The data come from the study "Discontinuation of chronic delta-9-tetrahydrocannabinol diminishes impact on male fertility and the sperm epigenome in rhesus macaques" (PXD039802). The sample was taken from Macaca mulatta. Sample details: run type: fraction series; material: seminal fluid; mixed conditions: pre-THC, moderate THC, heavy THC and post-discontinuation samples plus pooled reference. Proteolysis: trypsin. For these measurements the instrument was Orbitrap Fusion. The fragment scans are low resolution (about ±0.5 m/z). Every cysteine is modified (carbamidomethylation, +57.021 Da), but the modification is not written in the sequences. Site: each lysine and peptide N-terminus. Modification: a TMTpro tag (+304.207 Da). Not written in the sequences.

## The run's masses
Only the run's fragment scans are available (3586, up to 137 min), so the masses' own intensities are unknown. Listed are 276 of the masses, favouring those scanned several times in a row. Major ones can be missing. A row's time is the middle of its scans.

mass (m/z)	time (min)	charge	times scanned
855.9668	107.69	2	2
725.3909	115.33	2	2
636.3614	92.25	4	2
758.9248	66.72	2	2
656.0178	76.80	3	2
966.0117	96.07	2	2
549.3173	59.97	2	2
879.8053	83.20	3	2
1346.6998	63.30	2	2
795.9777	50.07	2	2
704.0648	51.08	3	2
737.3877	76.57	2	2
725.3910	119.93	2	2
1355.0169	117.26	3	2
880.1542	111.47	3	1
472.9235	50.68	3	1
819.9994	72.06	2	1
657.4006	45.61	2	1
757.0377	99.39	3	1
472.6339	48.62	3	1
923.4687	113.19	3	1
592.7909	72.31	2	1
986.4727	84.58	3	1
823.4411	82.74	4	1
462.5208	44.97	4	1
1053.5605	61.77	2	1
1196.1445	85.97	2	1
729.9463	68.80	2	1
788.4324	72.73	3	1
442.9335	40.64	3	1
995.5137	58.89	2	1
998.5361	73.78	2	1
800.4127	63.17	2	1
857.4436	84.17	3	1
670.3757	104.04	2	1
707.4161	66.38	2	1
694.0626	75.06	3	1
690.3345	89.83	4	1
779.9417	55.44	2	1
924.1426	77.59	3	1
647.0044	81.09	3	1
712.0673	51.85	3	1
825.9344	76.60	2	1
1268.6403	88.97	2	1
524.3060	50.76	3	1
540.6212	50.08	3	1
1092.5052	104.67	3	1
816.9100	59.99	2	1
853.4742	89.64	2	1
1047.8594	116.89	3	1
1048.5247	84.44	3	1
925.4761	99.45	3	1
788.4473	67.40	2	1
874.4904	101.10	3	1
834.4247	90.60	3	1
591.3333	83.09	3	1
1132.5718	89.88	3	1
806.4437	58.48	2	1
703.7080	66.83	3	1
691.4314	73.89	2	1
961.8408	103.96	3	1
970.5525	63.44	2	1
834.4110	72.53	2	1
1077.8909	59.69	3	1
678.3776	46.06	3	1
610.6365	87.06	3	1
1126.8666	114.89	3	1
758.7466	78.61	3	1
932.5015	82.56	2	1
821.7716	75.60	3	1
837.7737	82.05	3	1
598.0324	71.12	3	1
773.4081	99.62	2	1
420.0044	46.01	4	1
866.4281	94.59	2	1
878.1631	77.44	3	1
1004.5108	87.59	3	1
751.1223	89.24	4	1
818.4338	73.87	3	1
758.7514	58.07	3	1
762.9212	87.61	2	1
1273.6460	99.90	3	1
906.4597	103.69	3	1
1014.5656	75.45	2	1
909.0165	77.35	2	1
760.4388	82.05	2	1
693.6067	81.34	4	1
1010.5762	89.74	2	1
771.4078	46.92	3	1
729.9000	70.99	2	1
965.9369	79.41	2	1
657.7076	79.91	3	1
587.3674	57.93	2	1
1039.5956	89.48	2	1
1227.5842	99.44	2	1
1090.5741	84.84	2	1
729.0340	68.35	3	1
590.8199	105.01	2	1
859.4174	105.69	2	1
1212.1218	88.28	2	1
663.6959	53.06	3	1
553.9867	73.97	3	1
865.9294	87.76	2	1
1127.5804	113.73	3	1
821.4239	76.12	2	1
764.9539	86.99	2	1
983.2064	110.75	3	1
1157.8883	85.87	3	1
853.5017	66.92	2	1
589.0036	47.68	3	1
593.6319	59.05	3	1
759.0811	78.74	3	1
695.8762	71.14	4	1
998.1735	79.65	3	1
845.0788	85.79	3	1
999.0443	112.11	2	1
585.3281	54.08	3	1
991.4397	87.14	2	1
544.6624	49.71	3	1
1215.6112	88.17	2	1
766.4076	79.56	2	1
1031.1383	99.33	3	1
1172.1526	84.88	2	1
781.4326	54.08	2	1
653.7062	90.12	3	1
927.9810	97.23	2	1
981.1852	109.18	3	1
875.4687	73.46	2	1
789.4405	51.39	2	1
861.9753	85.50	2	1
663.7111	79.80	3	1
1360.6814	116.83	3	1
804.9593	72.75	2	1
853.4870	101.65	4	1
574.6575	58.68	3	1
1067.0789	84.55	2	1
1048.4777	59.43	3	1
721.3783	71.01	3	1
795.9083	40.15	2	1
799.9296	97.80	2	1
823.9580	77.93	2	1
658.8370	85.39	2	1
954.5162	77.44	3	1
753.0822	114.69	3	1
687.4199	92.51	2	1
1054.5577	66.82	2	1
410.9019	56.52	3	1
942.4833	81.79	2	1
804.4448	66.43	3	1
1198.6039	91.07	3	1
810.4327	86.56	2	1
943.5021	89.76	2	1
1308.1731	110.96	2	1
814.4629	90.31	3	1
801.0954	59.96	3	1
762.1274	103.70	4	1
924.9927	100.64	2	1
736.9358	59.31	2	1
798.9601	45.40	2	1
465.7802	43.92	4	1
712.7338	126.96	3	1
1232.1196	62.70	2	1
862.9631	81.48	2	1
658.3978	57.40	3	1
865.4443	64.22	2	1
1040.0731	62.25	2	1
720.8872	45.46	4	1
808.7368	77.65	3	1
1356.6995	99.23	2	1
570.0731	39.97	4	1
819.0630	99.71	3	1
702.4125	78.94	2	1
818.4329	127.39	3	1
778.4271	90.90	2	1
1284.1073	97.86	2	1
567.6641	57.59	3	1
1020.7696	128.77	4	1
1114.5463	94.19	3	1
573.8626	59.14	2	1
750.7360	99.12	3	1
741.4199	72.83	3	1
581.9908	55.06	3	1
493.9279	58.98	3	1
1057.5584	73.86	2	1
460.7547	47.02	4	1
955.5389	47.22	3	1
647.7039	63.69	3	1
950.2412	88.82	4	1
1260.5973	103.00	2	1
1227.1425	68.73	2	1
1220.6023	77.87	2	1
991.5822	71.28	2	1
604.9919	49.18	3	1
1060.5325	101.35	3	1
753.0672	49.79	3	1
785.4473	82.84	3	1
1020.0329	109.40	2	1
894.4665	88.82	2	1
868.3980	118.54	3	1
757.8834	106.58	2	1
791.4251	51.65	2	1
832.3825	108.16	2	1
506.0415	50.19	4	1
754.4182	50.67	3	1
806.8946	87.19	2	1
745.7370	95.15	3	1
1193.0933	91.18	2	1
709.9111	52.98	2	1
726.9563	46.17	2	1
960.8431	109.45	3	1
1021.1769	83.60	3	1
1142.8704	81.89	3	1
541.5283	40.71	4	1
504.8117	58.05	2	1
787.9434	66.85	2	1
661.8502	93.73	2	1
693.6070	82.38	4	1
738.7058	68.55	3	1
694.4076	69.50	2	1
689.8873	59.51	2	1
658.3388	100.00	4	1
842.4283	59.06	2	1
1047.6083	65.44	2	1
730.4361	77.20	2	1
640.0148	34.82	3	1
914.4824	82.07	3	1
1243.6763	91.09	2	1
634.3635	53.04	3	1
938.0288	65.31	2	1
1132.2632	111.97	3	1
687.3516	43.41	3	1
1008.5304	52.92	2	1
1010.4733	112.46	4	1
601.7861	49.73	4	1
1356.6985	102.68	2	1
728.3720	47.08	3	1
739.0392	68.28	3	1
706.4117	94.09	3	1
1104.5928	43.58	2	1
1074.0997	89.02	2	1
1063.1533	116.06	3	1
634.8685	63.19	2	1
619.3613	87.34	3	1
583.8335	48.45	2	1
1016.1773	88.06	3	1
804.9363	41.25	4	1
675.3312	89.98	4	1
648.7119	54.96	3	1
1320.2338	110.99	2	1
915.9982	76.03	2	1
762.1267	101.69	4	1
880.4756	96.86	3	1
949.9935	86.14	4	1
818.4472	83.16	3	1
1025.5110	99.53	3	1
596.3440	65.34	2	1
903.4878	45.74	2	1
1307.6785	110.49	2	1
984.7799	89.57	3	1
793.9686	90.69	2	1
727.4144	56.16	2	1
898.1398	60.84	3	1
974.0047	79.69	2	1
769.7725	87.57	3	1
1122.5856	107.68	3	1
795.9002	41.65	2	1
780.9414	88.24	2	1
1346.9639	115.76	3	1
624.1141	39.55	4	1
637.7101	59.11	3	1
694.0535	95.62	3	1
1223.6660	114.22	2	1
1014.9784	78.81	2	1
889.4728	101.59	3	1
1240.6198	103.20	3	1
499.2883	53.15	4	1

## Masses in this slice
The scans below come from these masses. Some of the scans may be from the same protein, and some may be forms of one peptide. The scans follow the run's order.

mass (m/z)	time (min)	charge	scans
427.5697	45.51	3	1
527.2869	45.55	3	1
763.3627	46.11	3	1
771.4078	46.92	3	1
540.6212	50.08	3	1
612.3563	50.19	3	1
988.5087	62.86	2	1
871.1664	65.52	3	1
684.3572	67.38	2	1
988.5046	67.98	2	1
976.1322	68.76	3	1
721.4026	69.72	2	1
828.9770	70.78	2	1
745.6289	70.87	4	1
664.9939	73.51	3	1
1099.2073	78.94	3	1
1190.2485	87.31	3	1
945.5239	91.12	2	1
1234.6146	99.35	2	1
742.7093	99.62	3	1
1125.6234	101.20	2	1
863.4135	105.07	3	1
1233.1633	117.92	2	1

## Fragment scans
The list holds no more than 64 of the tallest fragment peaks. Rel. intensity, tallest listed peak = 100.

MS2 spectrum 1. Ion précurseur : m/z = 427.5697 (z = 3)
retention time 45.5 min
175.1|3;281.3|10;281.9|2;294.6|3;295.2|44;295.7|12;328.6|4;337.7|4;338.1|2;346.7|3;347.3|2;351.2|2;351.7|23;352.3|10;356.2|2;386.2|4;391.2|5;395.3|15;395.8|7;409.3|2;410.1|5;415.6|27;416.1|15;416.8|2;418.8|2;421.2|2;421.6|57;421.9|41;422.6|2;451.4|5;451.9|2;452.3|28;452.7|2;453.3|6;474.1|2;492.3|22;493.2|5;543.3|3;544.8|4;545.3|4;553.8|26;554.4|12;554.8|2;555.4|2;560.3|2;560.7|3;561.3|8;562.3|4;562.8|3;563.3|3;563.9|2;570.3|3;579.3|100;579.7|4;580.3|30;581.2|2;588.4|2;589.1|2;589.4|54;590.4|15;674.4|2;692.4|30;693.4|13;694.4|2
Peaks accounted for:
175.1 y_1
391.2 y_3
492.3 y_4
579.3 y_5
692.4 y_6
346.7 y_6²⁺
415.6 y_7²⁺
452.3 b_1
589.4 b_2
295.2 b_2²⁺
351.7 b_3²⁺
395.3 b_4²⁺
553.8 b_7²⁺
281.3 y_5-H2O²⁺
421.6 precursor-H2O³⁺
493.2 y_4 isotope
590.4 b_2 isotope
693.4 y_6 isotope
Best candidate: FHLSTTDR
Est. probability: 99%
Next best: nothing close
From: Serine/threonine-protein phosphatase (PPP3CC, F7BBG8)

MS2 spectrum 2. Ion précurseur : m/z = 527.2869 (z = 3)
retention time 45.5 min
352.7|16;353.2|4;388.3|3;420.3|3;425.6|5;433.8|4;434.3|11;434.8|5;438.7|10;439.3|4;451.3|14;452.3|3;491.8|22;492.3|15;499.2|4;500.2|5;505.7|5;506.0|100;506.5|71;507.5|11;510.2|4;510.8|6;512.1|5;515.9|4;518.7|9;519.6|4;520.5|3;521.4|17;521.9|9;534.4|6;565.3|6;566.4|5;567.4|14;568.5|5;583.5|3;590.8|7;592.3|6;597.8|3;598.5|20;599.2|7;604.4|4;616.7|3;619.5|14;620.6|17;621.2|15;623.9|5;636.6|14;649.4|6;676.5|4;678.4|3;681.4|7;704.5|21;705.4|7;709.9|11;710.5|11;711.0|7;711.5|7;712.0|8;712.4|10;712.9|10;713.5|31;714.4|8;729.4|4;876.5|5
Peaks accounted for:
451.3 y_1
598.5 y_2
713.5 y_3
876.5 y_4
438.7 y_4²⁺
567.4 b_2
704.5 b_3
352.7 b_3²⁺
491.8 b_5²⁺
565.3 b_6²⁺
676.5 a_3
434.3 b_4²⁺ or y_1-NH3
521.4 precursor-H2O³⁺
452.3 y_1 isotope
568.5 b_2 isotope
705.4 b_3 isotope
714.4 y_3 isotope
Best candidate: VYHYDM(ox)K
Est. probability: 98%
Next best: nothing close
From: Vanin 2 (VNN2, A0A5F7ZPM4)

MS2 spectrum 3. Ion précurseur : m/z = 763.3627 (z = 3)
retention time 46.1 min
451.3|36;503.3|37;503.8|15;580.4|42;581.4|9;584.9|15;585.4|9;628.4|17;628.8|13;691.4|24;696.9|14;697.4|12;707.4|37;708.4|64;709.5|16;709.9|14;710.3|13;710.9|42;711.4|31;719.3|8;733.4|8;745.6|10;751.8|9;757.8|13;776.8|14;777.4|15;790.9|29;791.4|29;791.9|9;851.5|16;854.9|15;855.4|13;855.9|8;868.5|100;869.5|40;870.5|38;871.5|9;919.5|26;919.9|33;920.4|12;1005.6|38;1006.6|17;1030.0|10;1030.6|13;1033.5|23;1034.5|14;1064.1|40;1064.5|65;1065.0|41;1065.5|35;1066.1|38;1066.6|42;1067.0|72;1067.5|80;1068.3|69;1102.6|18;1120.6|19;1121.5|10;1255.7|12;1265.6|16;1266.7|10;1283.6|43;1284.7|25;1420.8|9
Peaks accounted for:
451.3 y_1
580.4 y_2
708.4 y_3
868.5 y_4
1005.6 y_5
503.3 y_5²⁺
584.9 y_6²⁺
1255.7 y_7
628.4 y_7²⁺
709.9 y_8²⁺
707.4 b_4
1033.5 b_6
1120.6 b_7
1283.6 b_8
1420.8 b_9
710.9 b_9²⁺
790.9 b_10²⁺
854.9 b_11²⁺
919.5 b_12²⁺
691.4 y_3-NH3
851.5 y_4-NH3
1265.6 b_8-H2O
581.4 y_2 isotope
709.5 y_3 isotope
869.5 y_4 isotope
1006.6 y_5 isotope
1034.5 b_6 isotope
1121.5 b_7 isotope
1266.7 b_8-H2O isotope
1284.7 b_8 isotope
Best candidate: GCGQYYSYHCQEK
Est. probability: 99%
Next best: nothing close
From: Casein kinase II subunit beta (CSNK2B, F7BB46)

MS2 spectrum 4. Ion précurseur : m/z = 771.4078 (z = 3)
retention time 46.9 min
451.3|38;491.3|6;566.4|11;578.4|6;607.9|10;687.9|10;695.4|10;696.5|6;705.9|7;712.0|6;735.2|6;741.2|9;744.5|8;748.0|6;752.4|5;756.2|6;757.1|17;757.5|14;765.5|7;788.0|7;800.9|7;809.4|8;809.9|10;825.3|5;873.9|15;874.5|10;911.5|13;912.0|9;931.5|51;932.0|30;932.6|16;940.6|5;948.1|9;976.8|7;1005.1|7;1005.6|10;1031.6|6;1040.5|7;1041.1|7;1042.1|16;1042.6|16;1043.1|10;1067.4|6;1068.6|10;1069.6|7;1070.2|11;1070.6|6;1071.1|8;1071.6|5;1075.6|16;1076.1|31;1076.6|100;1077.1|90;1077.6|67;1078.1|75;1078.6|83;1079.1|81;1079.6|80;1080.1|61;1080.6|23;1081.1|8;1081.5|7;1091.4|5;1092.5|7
Peaks accounted for:
451.3 y_1
566.4 y_2
695.4 y_3
687.9 y_6²⁺
744.5 y_7²⁺
788.0 y_8²⁺
911.5 y_10²⁺
491.3 b_2
578.4 b_3
825.3 b_5
809.4 b_9²⁺
873.9 b_10²⁺
931.5 b_11²⁺
607.9 y_5²⁺ or y_10³⁺
Best candidate: GESCSLCSKEDK
Est. probability: 90%
Next best: nothing close
From: GLIPR1 like 1 (GLIPR1L1, F7BL97)

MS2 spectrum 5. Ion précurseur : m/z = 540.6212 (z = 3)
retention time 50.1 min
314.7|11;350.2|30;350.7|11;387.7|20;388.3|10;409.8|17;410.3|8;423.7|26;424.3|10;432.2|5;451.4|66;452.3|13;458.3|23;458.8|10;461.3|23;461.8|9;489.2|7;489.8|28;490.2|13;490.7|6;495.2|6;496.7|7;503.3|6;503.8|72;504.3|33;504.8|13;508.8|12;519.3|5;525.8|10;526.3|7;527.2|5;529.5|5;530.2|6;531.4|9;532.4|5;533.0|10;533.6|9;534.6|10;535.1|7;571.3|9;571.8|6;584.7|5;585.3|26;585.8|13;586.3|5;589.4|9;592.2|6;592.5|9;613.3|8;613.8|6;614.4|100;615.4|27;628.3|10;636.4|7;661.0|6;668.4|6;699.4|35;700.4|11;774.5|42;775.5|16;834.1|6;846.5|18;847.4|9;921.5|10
Peaks accounted for:
451.4 y_1
614.4 y_2
774.5 y_3
387.7 y_3²⁺
921.5 y_4
461.3 y_4²⁺
628.3 b_3
699.4 b_4
350.2 b_4²⁺
846.5 b_5
423.7 b_5²⁺
503.8 b_6²⁺
585.3 b_7²⁺
534.6 precursor-H2O³⁺
452.3 y_1 isotope
615.4 y_2 isotope
700.4 b_4 isotope
775.5 y_3 isotope
847.4 b_5 isotope
Best candidate: HN(deam)AAFCYK
Est. probability: 95%
Next best: nothing close
From: Sorbitol dehydrogenase (SORD, F6XVN0)

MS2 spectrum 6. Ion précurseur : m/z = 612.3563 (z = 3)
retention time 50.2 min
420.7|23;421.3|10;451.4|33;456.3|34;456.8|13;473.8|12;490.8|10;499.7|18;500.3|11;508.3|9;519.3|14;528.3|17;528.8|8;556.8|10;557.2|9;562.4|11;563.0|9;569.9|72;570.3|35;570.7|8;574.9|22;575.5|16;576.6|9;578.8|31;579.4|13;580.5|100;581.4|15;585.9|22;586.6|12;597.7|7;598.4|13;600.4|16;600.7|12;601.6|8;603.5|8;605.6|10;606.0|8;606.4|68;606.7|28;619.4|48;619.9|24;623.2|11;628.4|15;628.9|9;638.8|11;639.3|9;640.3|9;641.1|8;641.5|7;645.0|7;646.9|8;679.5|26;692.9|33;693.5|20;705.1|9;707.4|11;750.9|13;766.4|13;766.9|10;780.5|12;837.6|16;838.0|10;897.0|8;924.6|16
Peaks accounted for:
451.4 y_1
580.5 y_2
679.5 y_3
780.5 y_4
837.6 y_5
924.6 y_6
563.0 y_8²⁺
456.3 b_6²⁺
528.3 b_8²⁺
578.8 b_9²⁺
628.4 b_10²⁺
692.9 b_11²⁺
562.4 y_2-H2O
569.9 b_9-H2O²⁺
619.4 b_10-H2O²⁺
606.4 precursor-H2O³⁺
581.4 y_2 isotope
Best candidate: VLGHEASGTVEK
Est. probability: 99%
Next best: nothing close
From: Sorbitol dehydrogenase (SORD, F6XVN0)

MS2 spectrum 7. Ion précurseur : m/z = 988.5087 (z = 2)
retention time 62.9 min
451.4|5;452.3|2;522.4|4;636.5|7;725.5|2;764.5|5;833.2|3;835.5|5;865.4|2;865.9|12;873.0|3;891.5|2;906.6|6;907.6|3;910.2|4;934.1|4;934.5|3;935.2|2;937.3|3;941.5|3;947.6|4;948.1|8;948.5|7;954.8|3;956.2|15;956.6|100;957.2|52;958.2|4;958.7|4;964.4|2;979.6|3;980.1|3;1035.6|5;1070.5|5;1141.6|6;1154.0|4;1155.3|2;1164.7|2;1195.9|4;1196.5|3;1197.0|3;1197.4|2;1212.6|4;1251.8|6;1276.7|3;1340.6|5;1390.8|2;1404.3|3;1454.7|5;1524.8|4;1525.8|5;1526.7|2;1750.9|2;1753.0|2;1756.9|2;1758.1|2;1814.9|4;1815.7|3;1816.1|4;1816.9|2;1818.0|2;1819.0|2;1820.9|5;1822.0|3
Peaks accounted for:
451.4 y_1
636.5 y_3
764.5 y_4
835.5 y_5
906.6 y_6
1035.6 y_7
1164.7 y_8
1251.8 y_9
1524.8 y_11
725.5 b_3
941.5 b_5
1070.5 b_6
1141.6 b_7
1212.6 b_8
1340.6 b_9
1454.7 b_10
1525.8 b_11
979.6 precursor-H2O²⁺
907.6 y_6 isotope
1526.7 b_11 isotope
Best candidate: M(ox)SWSEEAAQNAK
Est. probability: 99%
Next best: nothing close
From: Cysteine-rich secretory protein 1 (CRISP1, Q9XSD3)

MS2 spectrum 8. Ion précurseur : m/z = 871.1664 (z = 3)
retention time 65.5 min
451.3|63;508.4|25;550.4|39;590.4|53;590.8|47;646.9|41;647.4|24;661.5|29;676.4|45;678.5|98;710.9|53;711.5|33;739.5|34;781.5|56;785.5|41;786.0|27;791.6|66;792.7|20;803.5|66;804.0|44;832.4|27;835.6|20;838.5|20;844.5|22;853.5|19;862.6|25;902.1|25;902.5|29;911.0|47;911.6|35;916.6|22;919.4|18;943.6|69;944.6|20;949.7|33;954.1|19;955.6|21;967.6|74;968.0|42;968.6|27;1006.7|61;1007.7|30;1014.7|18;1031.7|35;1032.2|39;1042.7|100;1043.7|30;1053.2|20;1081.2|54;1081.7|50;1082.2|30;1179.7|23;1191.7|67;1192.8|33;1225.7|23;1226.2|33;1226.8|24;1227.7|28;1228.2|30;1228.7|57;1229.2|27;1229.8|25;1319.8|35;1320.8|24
Peaks accounted for:
451.3 y_1
550.4 y_2
678.5 y_3
791.6 y_4
862.6 y_5
949.7 y_6
1006.7 y_7
1191.7 y_9
1319.8 y_10
785.5 y_12²⁺
676.4 b_3
844.5 b_5
943.6 b_6
1042.7 b_7
1179.7 b_8
646.9 b_9²⁺
710.9 b_10²⁺
739.5 b_11²⁺
803.5 b_12²⁺
832.4 b_13²⁺
911.0 b_15²⁺
967.6 b_16²⁺
1031.7 b_17²⁺
1081.2 b_18²⁺
661.5 y_3-NH3
902.1 b_15-H2O²⁺
590.4 b_8²⁺ or y_14³⁺
792.7 y_4 isotope
944.6 b_6 isotope
1007.7 y_7 isotope
1043.7 b_7 isotope
1192.8 y_9 isotope
1320.8 y_10 isotope
Best candidate: ENQPAVVHLQGQGSAIQVK
Est. probability: 99%
Next best: nothing close
From: Ectodysplasin-A (EDA, F7EZD2)

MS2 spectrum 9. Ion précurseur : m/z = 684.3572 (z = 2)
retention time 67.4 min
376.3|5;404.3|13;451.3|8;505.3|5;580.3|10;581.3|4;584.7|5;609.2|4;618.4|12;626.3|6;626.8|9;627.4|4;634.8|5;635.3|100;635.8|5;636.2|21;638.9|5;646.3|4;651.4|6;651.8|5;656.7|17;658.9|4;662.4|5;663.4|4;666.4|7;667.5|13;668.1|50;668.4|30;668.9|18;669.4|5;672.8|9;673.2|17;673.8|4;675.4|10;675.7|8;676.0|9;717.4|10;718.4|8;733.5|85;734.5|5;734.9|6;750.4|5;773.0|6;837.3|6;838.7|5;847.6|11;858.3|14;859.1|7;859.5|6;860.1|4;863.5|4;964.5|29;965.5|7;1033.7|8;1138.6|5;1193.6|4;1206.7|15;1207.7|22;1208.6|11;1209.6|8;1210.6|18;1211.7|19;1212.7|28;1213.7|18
Peaks accounted for:
635.3 y_4
750.4 y_5
863.5 y_6
964.5 y_7
404.3 b_1
505.3 b_2
618.4 b_3
733.5 b_4
847.6 b_5
1033.7 b_6
1193.6 b_7
675.4 precursor-H2O²⁺
734.5 b_4 isotope
965.5 y_7 isotope
Best candidate: VTIDNWCR
Est. probability: 99%
Next best: nothing close
From: Amyloid beta precursor like protein 2 (APLP2, F7FJ69)

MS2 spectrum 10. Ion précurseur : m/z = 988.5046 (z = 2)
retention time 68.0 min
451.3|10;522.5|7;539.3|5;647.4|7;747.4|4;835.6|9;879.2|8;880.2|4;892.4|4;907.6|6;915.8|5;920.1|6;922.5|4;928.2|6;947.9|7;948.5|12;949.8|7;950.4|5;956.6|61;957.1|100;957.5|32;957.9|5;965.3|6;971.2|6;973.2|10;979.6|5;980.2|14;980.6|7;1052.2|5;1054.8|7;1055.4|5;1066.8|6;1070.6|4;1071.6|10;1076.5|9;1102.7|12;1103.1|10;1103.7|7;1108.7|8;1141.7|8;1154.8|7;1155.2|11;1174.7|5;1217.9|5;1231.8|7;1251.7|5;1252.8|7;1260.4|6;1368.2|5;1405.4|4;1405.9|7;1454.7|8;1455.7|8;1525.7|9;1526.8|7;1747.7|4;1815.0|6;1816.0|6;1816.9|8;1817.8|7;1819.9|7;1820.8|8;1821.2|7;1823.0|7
The same precursor as scan 7, but 5 min later. The peaks in common include scan 7's b_6, b_7, b_10, b_11, y_1, y_5 and y_9.
Peaks accounted for:
451.3 y_1
522.5 y_2
835.6 y_5
1251.7 y_9
539.3 b_2
1070.6 b_6
1141.7 b_7
1454.7 b_10
1525.7 b_11
747.4 y_4-NH3
979.6 precursor-H2O²⁺
1455.7 b_10 isotope
1526.8 b_11 isotope
Best candidate: M(ox)SWSEEAAQNAK
Est. probability: 90%
Next best: nothing close
From: Cysteine-rich secretory protein 1 (CRISP1, Q9XSD3)

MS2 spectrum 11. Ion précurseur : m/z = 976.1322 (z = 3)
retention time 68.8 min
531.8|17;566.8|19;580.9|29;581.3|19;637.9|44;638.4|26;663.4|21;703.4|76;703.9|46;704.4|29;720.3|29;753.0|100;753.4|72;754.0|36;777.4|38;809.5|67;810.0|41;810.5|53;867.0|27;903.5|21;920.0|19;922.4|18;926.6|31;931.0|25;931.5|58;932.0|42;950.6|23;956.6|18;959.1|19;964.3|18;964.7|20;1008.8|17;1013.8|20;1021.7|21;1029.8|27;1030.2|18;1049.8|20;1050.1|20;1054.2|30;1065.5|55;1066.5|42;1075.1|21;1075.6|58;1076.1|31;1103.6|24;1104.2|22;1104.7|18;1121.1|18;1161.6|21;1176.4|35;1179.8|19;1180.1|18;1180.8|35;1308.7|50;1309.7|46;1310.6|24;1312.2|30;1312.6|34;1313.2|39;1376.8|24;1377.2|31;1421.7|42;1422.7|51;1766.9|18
Peaks accounted for:
663.4 y_5
720.3 y_6
777.4 y_7
1065.5 y_9
1308.7 y_11
1421.7 y_12
903.5 b_5
580.9 b_8²⁺
637.9 b_9²⁺
753.0 b_11²⁺
809.5 b_12²⁺
931.0 b_14²⁺
1075.1 b_16²⁺
1103.6 b_17²⁺
1312.6 b_21²⁺
703.4 b_10²⁺ or y_6-NH3
1066.5 y_9 isotope
1309.7 y_11 isotope
Best candidate: CSTHITGVNMVLNECQGGSCIQR as its M+1 isotope
Est. probability: 90%
Next best: nothing close

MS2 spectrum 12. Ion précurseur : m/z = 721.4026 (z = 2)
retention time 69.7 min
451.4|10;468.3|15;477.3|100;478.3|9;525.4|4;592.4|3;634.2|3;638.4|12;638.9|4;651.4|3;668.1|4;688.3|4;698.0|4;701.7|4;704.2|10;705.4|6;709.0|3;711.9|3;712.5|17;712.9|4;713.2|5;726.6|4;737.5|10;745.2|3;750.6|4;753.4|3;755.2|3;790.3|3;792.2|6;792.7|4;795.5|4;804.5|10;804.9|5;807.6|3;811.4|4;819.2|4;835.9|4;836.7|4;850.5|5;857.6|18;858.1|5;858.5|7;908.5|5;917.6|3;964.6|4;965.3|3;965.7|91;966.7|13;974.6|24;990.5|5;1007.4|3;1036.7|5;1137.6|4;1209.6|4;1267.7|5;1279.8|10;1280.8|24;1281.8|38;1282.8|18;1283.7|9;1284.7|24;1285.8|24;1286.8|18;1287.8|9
Peaks accounted for:
477.3 y_5
592.4 y_6
804.5 y_8
917.6 y_9
974.6 y_10
468.3 b_1
525.4 b_2
638.4 b_3
737.5 b_4
850.5 b_5
965.7 b_6
1036.7 b_7
1267.7 b_10
688.3 y_7-NH3
712.5 precursor-H2O²⁺
478.3 y_5 isotope
966.7 b_6 isotope
Best candidate: YGIVLDAGSSR
Est. probability: 99%
Next best: nothing close
From: Ectonucleoside triphosphate diphosphohydrolase 3 (ENTPD3, A0A5F7ZPG7)

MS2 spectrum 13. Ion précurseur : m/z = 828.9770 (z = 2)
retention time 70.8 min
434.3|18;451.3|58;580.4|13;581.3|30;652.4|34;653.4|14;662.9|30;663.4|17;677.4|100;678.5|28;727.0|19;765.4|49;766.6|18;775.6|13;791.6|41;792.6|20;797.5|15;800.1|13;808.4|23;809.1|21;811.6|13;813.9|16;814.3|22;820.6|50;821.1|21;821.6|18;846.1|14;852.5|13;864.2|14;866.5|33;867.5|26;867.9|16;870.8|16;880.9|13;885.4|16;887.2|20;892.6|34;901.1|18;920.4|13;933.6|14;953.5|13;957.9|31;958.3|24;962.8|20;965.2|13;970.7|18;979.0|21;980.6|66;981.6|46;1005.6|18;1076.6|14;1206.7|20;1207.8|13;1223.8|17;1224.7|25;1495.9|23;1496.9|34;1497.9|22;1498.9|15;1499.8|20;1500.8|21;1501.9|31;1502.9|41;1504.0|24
Peaks accounted for:
451.3 y_1
580.4 y_2
677.4 y_3
791.6 y_4
892.6 y_5
1005.6 y_6
1076.6 y_7
1223.8 y_8
434.3 b_1
581.3 b_2
652.4 b_3
765.4 b_4
866.5 b_5
980.6 b_6
1206.7 b_8 or y_8-NH3
653.4 b_3 isotope
678.5 y_3 isotope
766.6 b_4 isotope
792.6 y_4 isotope
981.6 b_6 isotope
Best candidate: EFALTNPEK
Est. probability: 99%
Next best: nothing close
From: Nucleotide exchange factor SIL1 (SIL1, A0A1D5Q250)

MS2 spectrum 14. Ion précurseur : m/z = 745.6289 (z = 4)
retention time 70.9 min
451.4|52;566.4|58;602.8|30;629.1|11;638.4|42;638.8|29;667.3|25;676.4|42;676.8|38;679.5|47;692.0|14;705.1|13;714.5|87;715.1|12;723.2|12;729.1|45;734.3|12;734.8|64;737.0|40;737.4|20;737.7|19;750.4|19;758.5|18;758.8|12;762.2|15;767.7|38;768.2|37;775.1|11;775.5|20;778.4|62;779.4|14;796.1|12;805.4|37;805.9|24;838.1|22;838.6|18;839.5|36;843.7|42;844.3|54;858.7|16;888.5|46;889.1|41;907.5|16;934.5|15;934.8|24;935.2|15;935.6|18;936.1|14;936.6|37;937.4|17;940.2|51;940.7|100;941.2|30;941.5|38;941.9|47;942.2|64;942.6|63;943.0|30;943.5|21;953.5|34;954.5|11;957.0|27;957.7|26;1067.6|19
Peaks accounted for:
451.4 y_1
566.4 y_2
679.5 y_3
839.5 y_4
953.5 y_5
667.3 y_8²⁺
778.4 b_4
907.5 b_5
888.5 b_9²⁺
750.4 b_7²⁺ or a_4
957.0 b_10²⁺ or y_10²⁺
1067.6 y_6 or b_6
779.4 b_4 isotope
954.5 y_5 isotope
Best candidate: TWADECKFEHNNCLDK
Est. probability: 99%
Next best: nothing close
From: GLIPR1 like 1 (GLIPR1L1, F7BL97)

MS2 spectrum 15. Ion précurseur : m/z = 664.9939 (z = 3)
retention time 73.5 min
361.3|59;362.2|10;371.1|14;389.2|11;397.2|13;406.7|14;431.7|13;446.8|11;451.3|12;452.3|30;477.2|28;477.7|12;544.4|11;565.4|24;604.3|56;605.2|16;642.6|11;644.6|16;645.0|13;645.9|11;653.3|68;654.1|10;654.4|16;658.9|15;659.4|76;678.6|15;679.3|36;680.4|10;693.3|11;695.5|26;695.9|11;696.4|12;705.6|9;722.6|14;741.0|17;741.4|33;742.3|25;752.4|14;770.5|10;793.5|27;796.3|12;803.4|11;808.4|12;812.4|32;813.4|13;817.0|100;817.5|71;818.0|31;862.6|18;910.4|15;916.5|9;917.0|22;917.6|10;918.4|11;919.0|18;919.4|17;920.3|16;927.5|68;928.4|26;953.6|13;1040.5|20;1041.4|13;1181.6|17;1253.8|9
Peaks accounted for:
361.3 y_2
604.3 y_4
741.4 y_5
812.4 y_6
406.7 y_6²⁺
927.5 y_7
1040.5 y_8
452.3 b_1
565.4 b_2
679.3 b_3
793.5 b_4
953.6 b_5
1181.6 b_7
695.5 b_9²⁺
752.4 b_10²⁺
817.0 b_11²⁺
362.2 y_2 isotope
605.2 y_4 isotope
680.4 b_3 isotope
813.4 y_6 isotope
928.4 y_7 isotope
1041.4 y_8 isotope
Best candidate: FINNCLDAHNEWR
Est. probability: 99%
Next best: nothing close
From: GLIPR1 like 1 (GLIPR1L1, F7BL97)

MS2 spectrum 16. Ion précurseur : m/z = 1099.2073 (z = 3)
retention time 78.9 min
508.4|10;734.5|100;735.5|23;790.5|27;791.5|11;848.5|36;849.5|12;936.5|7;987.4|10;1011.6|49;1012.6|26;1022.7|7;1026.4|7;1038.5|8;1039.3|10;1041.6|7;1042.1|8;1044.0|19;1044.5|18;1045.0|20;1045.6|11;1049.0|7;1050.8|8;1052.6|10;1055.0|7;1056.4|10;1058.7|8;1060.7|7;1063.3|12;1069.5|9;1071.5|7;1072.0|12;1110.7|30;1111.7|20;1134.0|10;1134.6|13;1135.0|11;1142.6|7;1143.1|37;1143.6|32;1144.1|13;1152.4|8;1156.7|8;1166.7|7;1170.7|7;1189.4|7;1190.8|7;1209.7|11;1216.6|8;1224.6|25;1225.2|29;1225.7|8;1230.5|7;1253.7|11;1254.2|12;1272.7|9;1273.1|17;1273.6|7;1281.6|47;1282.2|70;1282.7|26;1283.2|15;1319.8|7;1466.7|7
Peaks accounted for:
508.4 y_2
734.5 y_4
848.5 y_5
1011.6 y_6
1110.7 y_7
1209.7 y_8
1253.7 y_19²⁺
790.5 b_4
1466.7 b_10
936.5 b_13²⁺
987.4 b_14²⁺
1044.0 b_15²⁺
1143.1 b_17²⁺
1224.6 b_18²⁺
1281.6 b_19²⁺
1272.7 b_19-H2O²⁺
1071.5 a_7
1156.7 b_8 or y_17²⁺
735.5 y_4 isotope
791.5 b_4 isotope
849.5 y_5 isotope
1012.6 y_6 isotope
1111.7 y_7 isotope
Best candidate: HSTCPPN(deam)GYFQYNTNVVYNPEGK
Est. probability: 85%
Next best: other (prob. 15%)
From: Vanin 2 (VNN2, A0A5F7ZPM4)

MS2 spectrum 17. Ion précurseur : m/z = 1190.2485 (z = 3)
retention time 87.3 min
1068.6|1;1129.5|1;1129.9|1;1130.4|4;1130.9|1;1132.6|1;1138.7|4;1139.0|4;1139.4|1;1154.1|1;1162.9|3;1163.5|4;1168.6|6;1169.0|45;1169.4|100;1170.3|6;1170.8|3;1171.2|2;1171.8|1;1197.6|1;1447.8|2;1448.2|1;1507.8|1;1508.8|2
Peaks accounted for: no ion series assigned
Best candidate: no peptide assigned

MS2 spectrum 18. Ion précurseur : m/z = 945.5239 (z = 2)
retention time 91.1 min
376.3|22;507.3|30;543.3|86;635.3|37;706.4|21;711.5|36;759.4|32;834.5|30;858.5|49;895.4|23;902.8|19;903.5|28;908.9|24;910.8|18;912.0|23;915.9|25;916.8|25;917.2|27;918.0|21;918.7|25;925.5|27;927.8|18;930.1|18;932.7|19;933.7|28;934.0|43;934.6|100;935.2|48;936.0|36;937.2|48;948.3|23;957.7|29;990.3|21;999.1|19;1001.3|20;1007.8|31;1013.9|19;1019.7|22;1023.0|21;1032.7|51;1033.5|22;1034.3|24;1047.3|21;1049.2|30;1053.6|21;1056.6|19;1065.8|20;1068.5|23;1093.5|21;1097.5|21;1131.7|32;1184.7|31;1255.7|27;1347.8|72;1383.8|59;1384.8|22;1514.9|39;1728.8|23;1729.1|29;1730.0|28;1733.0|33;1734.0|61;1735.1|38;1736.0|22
Peaks accounted for:
543.3 y_5
759.4 y_7
858.5 y_8
957.7 y_9
1056.6 y_10
1184.7 y_11
1255.7 y_12
1383.8 y_14
1514.9 y_15
376.3 b_1
507.3 b_2
635.3 b_4
706.4 b_5
834.5 b_6
933.7 b_7
1032.7 b_8
1131.7 b_9
1347.8 b_11
1033.5 b_8 isotope
1384.8 y_14 isotope
Best candidate: AMGAAQVVVTDLSAPR
Est. probability: 99%
Next best: nothing close
From: Sorbitol dehydrogenase (SORD, F6XVN0)

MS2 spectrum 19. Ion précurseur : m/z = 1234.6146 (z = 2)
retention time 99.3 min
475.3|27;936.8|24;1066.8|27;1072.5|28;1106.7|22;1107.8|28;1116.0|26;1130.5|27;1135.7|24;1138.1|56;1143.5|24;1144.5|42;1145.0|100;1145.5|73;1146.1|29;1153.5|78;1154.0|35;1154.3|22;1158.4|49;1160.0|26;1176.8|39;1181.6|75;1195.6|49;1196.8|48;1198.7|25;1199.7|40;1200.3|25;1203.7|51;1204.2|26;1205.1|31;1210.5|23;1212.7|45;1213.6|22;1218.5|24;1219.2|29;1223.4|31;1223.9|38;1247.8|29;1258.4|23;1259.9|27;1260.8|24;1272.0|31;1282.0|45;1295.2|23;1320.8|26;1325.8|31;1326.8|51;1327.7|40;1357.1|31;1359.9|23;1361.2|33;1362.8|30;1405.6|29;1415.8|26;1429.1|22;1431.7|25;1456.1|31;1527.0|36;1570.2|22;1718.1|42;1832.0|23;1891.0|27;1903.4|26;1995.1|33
Peaks accounted for: no ion series assigned
Best candidate: no reliable match

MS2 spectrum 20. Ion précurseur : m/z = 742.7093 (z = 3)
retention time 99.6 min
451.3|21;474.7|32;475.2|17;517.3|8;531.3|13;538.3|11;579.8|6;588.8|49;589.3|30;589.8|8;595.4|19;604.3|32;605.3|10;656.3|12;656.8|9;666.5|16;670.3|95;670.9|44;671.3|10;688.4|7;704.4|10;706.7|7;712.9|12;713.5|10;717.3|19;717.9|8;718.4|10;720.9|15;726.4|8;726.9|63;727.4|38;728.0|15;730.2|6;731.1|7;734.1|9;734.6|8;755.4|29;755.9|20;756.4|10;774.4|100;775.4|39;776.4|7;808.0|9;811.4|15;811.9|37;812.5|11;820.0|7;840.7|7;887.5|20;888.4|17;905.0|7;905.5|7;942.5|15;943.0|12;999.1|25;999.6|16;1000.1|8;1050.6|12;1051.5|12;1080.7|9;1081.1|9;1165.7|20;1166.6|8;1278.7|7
Peaks accounted for:
604.3 y_4
717.3 y_5
774.4 y_6
887.5 y_7
1050.6 y_8
1165.7 y_9
1278.7 y_10
811.4 y_13²⁺
474.7 b_5²⁺
531.3 b_6²⁺
588.8 b_7²⁺
670.3 b_8²⁺
726.9 b_9²⁺
755.4 b_10²⁺
905.0 b_12²⁺
688.4 y_11-H2O²⁺
579.8 b_7-H2O²⁺
717.9 b_9-H2O²⁺
775.4 y_6 isotope
1166.6 y_9 isotope
Best candidate: YHDLDIDYIGIWNER
Est. probability: 99%
Next best: nothing close
From: Galactocerebrosidase (GALC, O02791)

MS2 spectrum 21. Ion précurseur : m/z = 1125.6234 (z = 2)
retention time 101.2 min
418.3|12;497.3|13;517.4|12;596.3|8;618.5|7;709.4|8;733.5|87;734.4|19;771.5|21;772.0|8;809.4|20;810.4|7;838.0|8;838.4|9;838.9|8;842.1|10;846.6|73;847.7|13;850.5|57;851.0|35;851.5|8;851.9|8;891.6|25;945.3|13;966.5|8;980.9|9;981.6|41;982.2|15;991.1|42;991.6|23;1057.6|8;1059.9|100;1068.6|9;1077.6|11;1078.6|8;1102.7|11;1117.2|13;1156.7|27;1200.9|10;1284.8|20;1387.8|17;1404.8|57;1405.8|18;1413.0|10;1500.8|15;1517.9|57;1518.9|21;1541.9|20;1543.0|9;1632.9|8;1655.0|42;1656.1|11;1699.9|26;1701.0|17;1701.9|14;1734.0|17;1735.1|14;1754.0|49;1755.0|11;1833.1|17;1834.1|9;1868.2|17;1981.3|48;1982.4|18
Peaks accounted for:
497.3 y_4
596.3 y_5
709.4 y_6
838.4 y_7
966.5 y_8
1404.8 y_12
1517.9 y_13
1632.9 y_14
1734.0 y_15
1833.1 y_16
418.3 b_1
517.4 b_2
618.5 b_3
733.5 b_4
846.6 b_5
1057.6 b_7
1156.7 b_8
1284.8 b_9
1541.9 b_11
1655.0 b_12
1754.0 b_13
1868.2 b_14
1981.3 b_15
1059.9 b_16²⁺
1077.6 y_9-NH3
1387.8 y_12-NH3
1500.8 y_13-NH3
734.4 b_4 isotope
847.7 b_5 isotope
1078.6 y_9-NH3 isotope
1405.8 y_12 isotope
1518.9 y_13 isotope
1543.0 b_11 isotope
1656.1 b_12 isotope
1735.1 y_15 isotope
1755.0 b_13 isotope
1834.1 y_16 isotope
1982.4 b_15 isotope
Best candidate: LVTDLPNVQQEIVNIHN
Est. probability: 99%
Next best: nothing close
From: Cysteine-rich secretory protein 1 (CRISP1, Q9XSD3)

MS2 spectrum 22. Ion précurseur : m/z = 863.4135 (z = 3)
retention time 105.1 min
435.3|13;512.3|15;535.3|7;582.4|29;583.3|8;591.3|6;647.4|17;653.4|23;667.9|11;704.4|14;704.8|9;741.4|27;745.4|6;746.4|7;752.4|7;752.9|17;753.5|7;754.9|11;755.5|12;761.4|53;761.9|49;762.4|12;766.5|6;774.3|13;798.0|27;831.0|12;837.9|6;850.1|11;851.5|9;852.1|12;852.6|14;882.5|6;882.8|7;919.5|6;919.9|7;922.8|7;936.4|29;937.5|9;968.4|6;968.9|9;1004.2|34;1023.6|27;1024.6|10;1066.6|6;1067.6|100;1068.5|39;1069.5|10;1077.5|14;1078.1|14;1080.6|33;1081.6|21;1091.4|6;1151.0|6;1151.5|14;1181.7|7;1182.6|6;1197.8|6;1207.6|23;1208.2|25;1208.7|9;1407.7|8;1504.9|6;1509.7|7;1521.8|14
Peaks accounted for:
435.3 y_3
582.4 y_4
653.4 y_5
766.5 y_6
1023.6 y_8
512.3 y_8²⁺
1080.6 y_9
1181.7 y_10
591.3 y_10²⁺
1521.8 y_13
761.4 y_13²⁺
647.4 b_3
936.4 b_5
1067.6 b_6
1407.7 b_9
754.9 b_10²⁺
968.4 b_14²⁺
1004.2 b_15²⁺
1077.5 b_16²⁺
1151.0 b_17²⁺
1207.6 b_18²⁺
752.4 y_13-H2O²⁺
882.5 y_15-H2O²⁺
919.5 b_5-NH3
774.3 b_11-H2O²⁺
583.3 y_4 isotope
937.5 b_5 isotope
1024.6 y_8 isotope
1068.5 b_6 isotope
1081.6 y_9 isotope
1182.6 y_10 isotope
Best candidate: QDVCEMPNETGPCLAFFIR
Est. probability: 99%
Next best: nothing close
From: Eppin (EPPIN, Q9BDL1)

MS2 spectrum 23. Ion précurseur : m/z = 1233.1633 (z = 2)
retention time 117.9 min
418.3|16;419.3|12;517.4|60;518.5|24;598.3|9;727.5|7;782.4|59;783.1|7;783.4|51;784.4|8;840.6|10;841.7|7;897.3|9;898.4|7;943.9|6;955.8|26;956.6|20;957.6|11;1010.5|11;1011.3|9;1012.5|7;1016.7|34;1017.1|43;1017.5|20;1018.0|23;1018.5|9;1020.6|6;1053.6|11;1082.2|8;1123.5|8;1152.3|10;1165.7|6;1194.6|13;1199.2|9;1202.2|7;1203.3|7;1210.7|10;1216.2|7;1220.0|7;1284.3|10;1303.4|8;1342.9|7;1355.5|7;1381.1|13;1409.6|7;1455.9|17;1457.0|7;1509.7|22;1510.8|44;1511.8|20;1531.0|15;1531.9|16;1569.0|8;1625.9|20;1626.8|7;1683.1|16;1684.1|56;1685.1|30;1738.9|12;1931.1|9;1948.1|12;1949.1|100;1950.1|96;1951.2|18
Peaks accounted for: no ion series assigned
Best candidate: no peptide assigned

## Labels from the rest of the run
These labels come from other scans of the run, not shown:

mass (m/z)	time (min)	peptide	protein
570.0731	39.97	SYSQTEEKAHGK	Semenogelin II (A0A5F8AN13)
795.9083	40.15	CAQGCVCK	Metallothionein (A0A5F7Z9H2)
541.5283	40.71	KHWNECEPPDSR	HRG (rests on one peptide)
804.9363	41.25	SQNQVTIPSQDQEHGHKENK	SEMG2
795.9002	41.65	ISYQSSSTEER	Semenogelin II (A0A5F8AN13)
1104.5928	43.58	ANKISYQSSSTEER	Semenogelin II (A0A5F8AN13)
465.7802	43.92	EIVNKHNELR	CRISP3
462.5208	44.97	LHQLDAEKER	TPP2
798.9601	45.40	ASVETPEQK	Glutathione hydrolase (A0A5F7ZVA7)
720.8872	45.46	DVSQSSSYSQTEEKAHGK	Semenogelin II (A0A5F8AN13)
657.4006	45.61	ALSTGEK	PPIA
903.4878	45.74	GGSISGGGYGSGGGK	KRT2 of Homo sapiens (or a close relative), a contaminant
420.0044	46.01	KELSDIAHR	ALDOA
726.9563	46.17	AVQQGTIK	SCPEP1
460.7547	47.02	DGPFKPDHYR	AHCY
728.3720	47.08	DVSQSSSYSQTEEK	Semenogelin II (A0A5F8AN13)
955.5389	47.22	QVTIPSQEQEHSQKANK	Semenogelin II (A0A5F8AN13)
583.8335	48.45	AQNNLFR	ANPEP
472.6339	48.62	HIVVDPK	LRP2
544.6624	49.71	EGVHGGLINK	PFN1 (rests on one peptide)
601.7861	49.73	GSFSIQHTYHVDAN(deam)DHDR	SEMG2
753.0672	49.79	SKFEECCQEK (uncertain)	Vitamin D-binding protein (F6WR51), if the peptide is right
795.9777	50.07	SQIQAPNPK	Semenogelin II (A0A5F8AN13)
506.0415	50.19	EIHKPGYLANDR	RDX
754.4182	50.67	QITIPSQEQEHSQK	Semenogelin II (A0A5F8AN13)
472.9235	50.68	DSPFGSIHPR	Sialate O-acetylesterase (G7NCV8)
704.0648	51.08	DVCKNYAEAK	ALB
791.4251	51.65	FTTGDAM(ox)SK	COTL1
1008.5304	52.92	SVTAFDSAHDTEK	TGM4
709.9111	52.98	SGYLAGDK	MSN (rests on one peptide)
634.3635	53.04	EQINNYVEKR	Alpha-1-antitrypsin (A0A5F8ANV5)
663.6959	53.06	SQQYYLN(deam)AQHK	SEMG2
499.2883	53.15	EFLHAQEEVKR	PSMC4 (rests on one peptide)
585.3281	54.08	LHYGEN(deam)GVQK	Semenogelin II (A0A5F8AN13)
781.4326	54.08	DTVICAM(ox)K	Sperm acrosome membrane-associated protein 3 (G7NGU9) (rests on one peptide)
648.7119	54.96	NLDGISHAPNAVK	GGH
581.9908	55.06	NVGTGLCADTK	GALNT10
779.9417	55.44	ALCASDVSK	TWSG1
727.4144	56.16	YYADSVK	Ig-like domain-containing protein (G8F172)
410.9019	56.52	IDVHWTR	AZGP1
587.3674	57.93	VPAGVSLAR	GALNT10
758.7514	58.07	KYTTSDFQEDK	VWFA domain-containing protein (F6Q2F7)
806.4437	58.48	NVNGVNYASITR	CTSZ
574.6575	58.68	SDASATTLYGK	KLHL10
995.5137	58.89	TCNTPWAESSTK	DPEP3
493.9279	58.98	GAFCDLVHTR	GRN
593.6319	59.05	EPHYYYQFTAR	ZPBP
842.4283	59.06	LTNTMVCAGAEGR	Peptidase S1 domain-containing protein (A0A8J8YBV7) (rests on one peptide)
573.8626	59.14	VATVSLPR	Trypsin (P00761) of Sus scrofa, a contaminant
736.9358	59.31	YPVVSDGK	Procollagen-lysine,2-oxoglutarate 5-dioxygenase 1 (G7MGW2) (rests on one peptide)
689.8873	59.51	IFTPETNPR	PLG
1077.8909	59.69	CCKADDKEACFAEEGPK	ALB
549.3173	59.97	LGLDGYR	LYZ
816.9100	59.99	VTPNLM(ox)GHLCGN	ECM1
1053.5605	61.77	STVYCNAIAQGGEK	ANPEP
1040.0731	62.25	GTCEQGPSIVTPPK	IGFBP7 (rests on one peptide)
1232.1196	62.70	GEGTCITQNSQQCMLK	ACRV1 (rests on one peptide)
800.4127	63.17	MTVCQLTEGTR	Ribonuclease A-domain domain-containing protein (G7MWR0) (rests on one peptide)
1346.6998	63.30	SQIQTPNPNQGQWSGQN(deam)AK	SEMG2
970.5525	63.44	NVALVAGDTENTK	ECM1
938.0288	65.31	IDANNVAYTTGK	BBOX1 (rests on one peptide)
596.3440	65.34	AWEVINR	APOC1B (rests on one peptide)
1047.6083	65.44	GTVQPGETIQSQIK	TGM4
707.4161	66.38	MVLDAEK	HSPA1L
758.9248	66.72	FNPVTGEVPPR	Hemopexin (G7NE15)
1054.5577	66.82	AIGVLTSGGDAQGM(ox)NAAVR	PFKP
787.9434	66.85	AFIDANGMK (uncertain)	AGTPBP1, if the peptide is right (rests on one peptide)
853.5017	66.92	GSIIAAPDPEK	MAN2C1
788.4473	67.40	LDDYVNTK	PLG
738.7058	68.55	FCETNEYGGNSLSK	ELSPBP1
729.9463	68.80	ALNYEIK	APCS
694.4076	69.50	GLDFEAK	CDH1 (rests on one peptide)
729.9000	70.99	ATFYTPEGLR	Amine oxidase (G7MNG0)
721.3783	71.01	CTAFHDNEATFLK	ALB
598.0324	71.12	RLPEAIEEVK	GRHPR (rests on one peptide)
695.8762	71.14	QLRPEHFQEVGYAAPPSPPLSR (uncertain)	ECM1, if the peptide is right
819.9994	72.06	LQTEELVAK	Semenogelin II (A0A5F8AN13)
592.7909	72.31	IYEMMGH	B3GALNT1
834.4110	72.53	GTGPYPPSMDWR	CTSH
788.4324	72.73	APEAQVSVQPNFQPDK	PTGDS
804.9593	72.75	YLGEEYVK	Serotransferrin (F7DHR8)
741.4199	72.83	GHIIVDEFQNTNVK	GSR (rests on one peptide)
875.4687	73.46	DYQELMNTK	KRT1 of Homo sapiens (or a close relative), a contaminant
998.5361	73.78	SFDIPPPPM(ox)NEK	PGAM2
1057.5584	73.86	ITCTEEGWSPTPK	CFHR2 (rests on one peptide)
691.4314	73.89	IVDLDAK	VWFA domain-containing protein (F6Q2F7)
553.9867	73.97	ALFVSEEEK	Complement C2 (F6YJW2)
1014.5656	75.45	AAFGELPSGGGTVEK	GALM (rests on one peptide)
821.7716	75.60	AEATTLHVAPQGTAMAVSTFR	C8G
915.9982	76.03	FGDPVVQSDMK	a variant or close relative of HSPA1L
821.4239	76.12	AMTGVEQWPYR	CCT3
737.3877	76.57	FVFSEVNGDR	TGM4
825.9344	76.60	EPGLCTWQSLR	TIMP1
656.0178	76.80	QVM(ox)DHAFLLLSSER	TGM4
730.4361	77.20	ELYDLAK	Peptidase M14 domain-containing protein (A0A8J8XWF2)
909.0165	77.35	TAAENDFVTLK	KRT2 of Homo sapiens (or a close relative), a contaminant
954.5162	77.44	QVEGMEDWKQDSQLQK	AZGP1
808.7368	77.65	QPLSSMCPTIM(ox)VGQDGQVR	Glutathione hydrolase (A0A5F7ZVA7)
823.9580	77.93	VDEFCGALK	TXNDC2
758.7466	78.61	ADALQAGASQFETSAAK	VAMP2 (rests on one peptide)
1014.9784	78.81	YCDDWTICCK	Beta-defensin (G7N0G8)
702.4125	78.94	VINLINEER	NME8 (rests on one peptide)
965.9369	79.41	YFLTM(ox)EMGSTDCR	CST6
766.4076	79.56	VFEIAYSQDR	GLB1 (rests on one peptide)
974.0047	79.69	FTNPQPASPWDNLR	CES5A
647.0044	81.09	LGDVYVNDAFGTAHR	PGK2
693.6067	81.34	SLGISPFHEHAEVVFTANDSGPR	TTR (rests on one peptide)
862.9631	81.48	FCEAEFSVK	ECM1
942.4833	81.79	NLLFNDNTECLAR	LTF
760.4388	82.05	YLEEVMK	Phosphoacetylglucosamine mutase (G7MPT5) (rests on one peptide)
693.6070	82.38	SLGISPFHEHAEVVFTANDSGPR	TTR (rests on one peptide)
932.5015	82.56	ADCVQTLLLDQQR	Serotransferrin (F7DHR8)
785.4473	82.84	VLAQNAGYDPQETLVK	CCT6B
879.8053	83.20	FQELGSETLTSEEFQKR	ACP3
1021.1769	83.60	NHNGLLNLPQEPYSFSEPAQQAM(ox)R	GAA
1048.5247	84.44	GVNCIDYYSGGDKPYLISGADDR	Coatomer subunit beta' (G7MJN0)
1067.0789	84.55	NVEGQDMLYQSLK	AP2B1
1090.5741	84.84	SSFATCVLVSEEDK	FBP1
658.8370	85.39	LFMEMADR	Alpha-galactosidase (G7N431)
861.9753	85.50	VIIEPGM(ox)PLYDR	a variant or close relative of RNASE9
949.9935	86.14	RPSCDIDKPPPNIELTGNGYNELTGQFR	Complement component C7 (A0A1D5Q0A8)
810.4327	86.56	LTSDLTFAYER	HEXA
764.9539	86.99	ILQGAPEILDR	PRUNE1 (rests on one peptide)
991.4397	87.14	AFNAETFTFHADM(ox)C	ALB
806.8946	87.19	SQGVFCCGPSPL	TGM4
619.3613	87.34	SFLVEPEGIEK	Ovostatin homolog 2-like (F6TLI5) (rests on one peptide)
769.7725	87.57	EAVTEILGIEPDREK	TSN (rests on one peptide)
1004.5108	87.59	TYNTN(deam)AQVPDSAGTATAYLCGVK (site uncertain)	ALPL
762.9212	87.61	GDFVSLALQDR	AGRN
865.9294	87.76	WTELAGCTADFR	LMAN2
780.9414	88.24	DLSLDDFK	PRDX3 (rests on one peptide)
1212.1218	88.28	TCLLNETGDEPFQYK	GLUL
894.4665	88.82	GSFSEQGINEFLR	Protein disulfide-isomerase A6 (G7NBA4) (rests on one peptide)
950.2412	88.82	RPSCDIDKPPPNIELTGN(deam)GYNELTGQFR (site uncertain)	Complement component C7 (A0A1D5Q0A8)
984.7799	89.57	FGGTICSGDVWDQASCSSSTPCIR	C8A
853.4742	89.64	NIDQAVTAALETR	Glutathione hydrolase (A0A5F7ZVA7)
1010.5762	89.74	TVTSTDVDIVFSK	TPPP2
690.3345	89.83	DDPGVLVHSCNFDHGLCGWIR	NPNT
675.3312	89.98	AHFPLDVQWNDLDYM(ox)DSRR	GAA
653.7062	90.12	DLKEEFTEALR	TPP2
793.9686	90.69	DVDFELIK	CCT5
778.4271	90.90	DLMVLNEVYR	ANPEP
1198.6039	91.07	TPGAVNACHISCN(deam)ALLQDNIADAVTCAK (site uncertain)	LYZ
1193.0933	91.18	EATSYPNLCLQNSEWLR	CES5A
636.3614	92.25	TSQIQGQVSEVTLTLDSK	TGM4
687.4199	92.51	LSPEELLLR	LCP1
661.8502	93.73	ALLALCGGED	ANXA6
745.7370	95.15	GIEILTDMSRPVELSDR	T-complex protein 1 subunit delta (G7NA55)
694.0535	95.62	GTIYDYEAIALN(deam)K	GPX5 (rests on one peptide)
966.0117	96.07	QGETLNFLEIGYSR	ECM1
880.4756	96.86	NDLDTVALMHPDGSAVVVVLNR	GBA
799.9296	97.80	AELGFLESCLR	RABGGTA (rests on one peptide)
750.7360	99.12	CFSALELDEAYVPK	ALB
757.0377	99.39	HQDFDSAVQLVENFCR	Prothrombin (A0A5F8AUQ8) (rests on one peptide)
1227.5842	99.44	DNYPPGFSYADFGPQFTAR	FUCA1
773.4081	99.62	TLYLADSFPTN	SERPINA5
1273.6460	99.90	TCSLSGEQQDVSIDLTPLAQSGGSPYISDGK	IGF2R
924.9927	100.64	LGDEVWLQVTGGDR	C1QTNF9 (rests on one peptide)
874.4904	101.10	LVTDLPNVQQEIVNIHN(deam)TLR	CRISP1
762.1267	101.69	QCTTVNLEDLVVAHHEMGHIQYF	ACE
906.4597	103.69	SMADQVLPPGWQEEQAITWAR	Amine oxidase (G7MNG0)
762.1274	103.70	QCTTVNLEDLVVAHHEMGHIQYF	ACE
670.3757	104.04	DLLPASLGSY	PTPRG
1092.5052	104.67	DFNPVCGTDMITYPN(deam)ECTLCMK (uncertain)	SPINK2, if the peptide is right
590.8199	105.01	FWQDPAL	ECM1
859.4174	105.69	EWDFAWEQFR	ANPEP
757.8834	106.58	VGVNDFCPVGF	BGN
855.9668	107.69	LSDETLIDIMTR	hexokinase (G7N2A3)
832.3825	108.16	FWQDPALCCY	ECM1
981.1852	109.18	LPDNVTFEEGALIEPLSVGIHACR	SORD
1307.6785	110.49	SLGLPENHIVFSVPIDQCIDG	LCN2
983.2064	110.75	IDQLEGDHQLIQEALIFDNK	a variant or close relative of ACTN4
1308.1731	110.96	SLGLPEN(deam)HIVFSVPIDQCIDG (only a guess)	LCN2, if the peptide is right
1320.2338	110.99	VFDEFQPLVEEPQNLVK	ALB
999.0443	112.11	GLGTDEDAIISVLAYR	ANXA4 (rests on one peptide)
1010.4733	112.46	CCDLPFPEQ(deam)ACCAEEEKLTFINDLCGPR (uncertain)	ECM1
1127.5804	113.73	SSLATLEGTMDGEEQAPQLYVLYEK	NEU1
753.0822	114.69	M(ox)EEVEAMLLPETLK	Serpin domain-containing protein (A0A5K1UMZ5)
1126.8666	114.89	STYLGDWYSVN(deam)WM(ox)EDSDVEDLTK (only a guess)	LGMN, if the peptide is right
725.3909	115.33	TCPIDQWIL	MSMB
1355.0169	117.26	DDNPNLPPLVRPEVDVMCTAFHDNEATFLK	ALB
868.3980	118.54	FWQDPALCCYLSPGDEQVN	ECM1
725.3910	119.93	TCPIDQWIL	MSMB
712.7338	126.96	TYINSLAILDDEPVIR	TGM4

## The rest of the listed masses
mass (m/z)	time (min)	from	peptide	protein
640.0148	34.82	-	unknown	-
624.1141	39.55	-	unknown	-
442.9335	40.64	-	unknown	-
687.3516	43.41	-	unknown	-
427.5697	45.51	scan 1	FHLSTTDR	PPP3CC
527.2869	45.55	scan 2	VYHYDM(ox)K	VNN2
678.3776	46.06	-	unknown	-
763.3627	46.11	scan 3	GCGQYYSYHCQEK	CSNK2B
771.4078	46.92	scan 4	GESCSLCSKEDK	GLIPR1L1
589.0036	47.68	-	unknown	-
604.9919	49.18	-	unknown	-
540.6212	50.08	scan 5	HN(deam)AAFCYK	SORD
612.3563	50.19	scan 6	VLGHEASGTVEK	SORD
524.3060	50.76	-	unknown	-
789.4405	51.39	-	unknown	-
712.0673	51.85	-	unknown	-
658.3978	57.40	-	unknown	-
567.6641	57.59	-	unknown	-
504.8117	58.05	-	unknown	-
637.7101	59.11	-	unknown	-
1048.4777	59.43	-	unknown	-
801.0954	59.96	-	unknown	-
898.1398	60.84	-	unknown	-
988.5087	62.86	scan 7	M(ox)SWSEEAAQNAK	CRISP1
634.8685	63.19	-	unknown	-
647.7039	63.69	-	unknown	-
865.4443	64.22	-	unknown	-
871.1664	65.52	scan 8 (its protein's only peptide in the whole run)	ENQPAVVHLQGQGSAIQVK	EDA (rests on one peptide)
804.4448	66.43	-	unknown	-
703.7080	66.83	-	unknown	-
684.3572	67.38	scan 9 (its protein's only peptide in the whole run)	VTIDNWCR	APLP2 (rests on one peptide)
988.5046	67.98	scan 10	M(ox)SWSEEAAQNAK	CRISP1
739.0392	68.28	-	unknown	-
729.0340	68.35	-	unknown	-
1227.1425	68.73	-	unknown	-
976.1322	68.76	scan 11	CSTHITGVNMVLNECQGGSCIQR as its M+1 isotope	-
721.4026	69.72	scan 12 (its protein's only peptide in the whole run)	YGIVLDAGSSR	ENTPD3 (rests on one peptide)
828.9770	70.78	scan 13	EFALTNPEK	SIL1
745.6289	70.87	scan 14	TWADECKFEHNNCLDK	GLIPR1L1
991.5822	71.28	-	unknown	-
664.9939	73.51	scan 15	FINNCLDAHNEWR	GLIPR1L1
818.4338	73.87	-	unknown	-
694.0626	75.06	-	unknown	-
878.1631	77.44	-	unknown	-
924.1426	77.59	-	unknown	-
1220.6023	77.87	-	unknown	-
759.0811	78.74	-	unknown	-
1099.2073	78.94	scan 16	HSTCPPN(deam)GYFQYNTNVVYNPEGK	VNN2
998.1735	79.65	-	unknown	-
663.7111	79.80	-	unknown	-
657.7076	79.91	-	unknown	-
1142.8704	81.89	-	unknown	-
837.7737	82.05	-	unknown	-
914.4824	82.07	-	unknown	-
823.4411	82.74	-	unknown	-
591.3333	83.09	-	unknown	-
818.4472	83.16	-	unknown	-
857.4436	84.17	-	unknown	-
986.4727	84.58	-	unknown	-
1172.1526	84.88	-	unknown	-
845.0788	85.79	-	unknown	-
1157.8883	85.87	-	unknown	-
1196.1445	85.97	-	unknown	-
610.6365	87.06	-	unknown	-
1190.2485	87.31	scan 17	unknown	-
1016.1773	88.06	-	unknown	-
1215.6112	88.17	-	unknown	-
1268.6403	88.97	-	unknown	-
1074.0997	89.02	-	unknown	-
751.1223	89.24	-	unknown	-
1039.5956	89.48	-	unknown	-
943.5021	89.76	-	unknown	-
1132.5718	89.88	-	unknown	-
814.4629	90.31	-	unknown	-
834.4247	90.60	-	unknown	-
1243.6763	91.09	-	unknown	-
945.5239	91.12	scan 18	AMGAAQVVVTDLSAPR	SORD
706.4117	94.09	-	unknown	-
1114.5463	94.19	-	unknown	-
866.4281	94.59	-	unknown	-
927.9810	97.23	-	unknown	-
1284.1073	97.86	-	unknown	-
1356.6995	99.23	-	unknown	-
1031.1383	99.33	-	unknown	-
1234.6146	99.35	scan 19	unknown	-
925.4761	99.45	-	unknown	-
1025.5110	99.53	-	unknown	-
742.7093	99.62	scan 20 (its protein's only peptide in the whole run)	YHDLDIDYIGIWNER	GALC (rests on one peptide)
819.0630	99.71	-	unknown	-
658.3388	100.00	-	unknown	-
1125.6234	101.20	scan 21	LVTDLPNVQQEIVNIHN	CRISP1
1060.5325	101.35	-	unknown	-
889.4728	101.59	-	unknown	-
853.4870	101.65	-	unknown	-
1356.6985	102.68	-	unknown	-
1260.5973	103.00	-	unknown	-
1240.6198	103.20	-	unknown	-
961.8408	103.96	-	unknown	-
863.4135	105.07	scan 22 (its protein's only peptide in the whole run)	QDVCEMPNETGPCLAFFIR	EPPIN (rests on one peptide)
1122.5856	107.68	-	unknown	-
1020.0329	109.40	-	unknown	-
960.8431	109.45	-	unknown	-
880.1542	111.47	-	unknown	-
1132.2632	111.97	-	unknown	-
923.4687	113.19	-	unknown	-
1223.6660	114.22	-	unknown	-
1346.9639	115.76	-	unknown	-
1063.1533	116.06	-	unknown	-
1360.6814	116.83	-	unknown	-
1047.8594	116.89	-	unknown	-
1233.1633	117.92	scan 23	unknown	-
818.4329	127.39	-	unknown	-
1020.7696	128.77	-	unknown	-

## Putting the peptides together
- Scans 2 and 16: 2 peptides of Vanin 2 (VNN2, A0A5F7ZPM4). These scans cover residues 150-172 and 287-293 of its 520 residues.
- Scans 4, 14 and 15: 3 peptides of GLIPR1 like 1 (GLIPR1L1, F7BL97). These scans cover residues 31-43, 68-83 and 184-195 of its 240 residues.
- Scans 5, 6 and 18: 3 peptides of Sorbitol dehydrogenase (SORD, F6XVN0). These scans cover residues 67-78, 135-142 and 194-209 of its 357 residues.
- Scans 7, 10 and 21: 2 peptides of Cysteine-rich secretory protein 1 (CRISP1, Q9XSD3). These scans cover residues 33-49 and 65-76 of its 249 residues.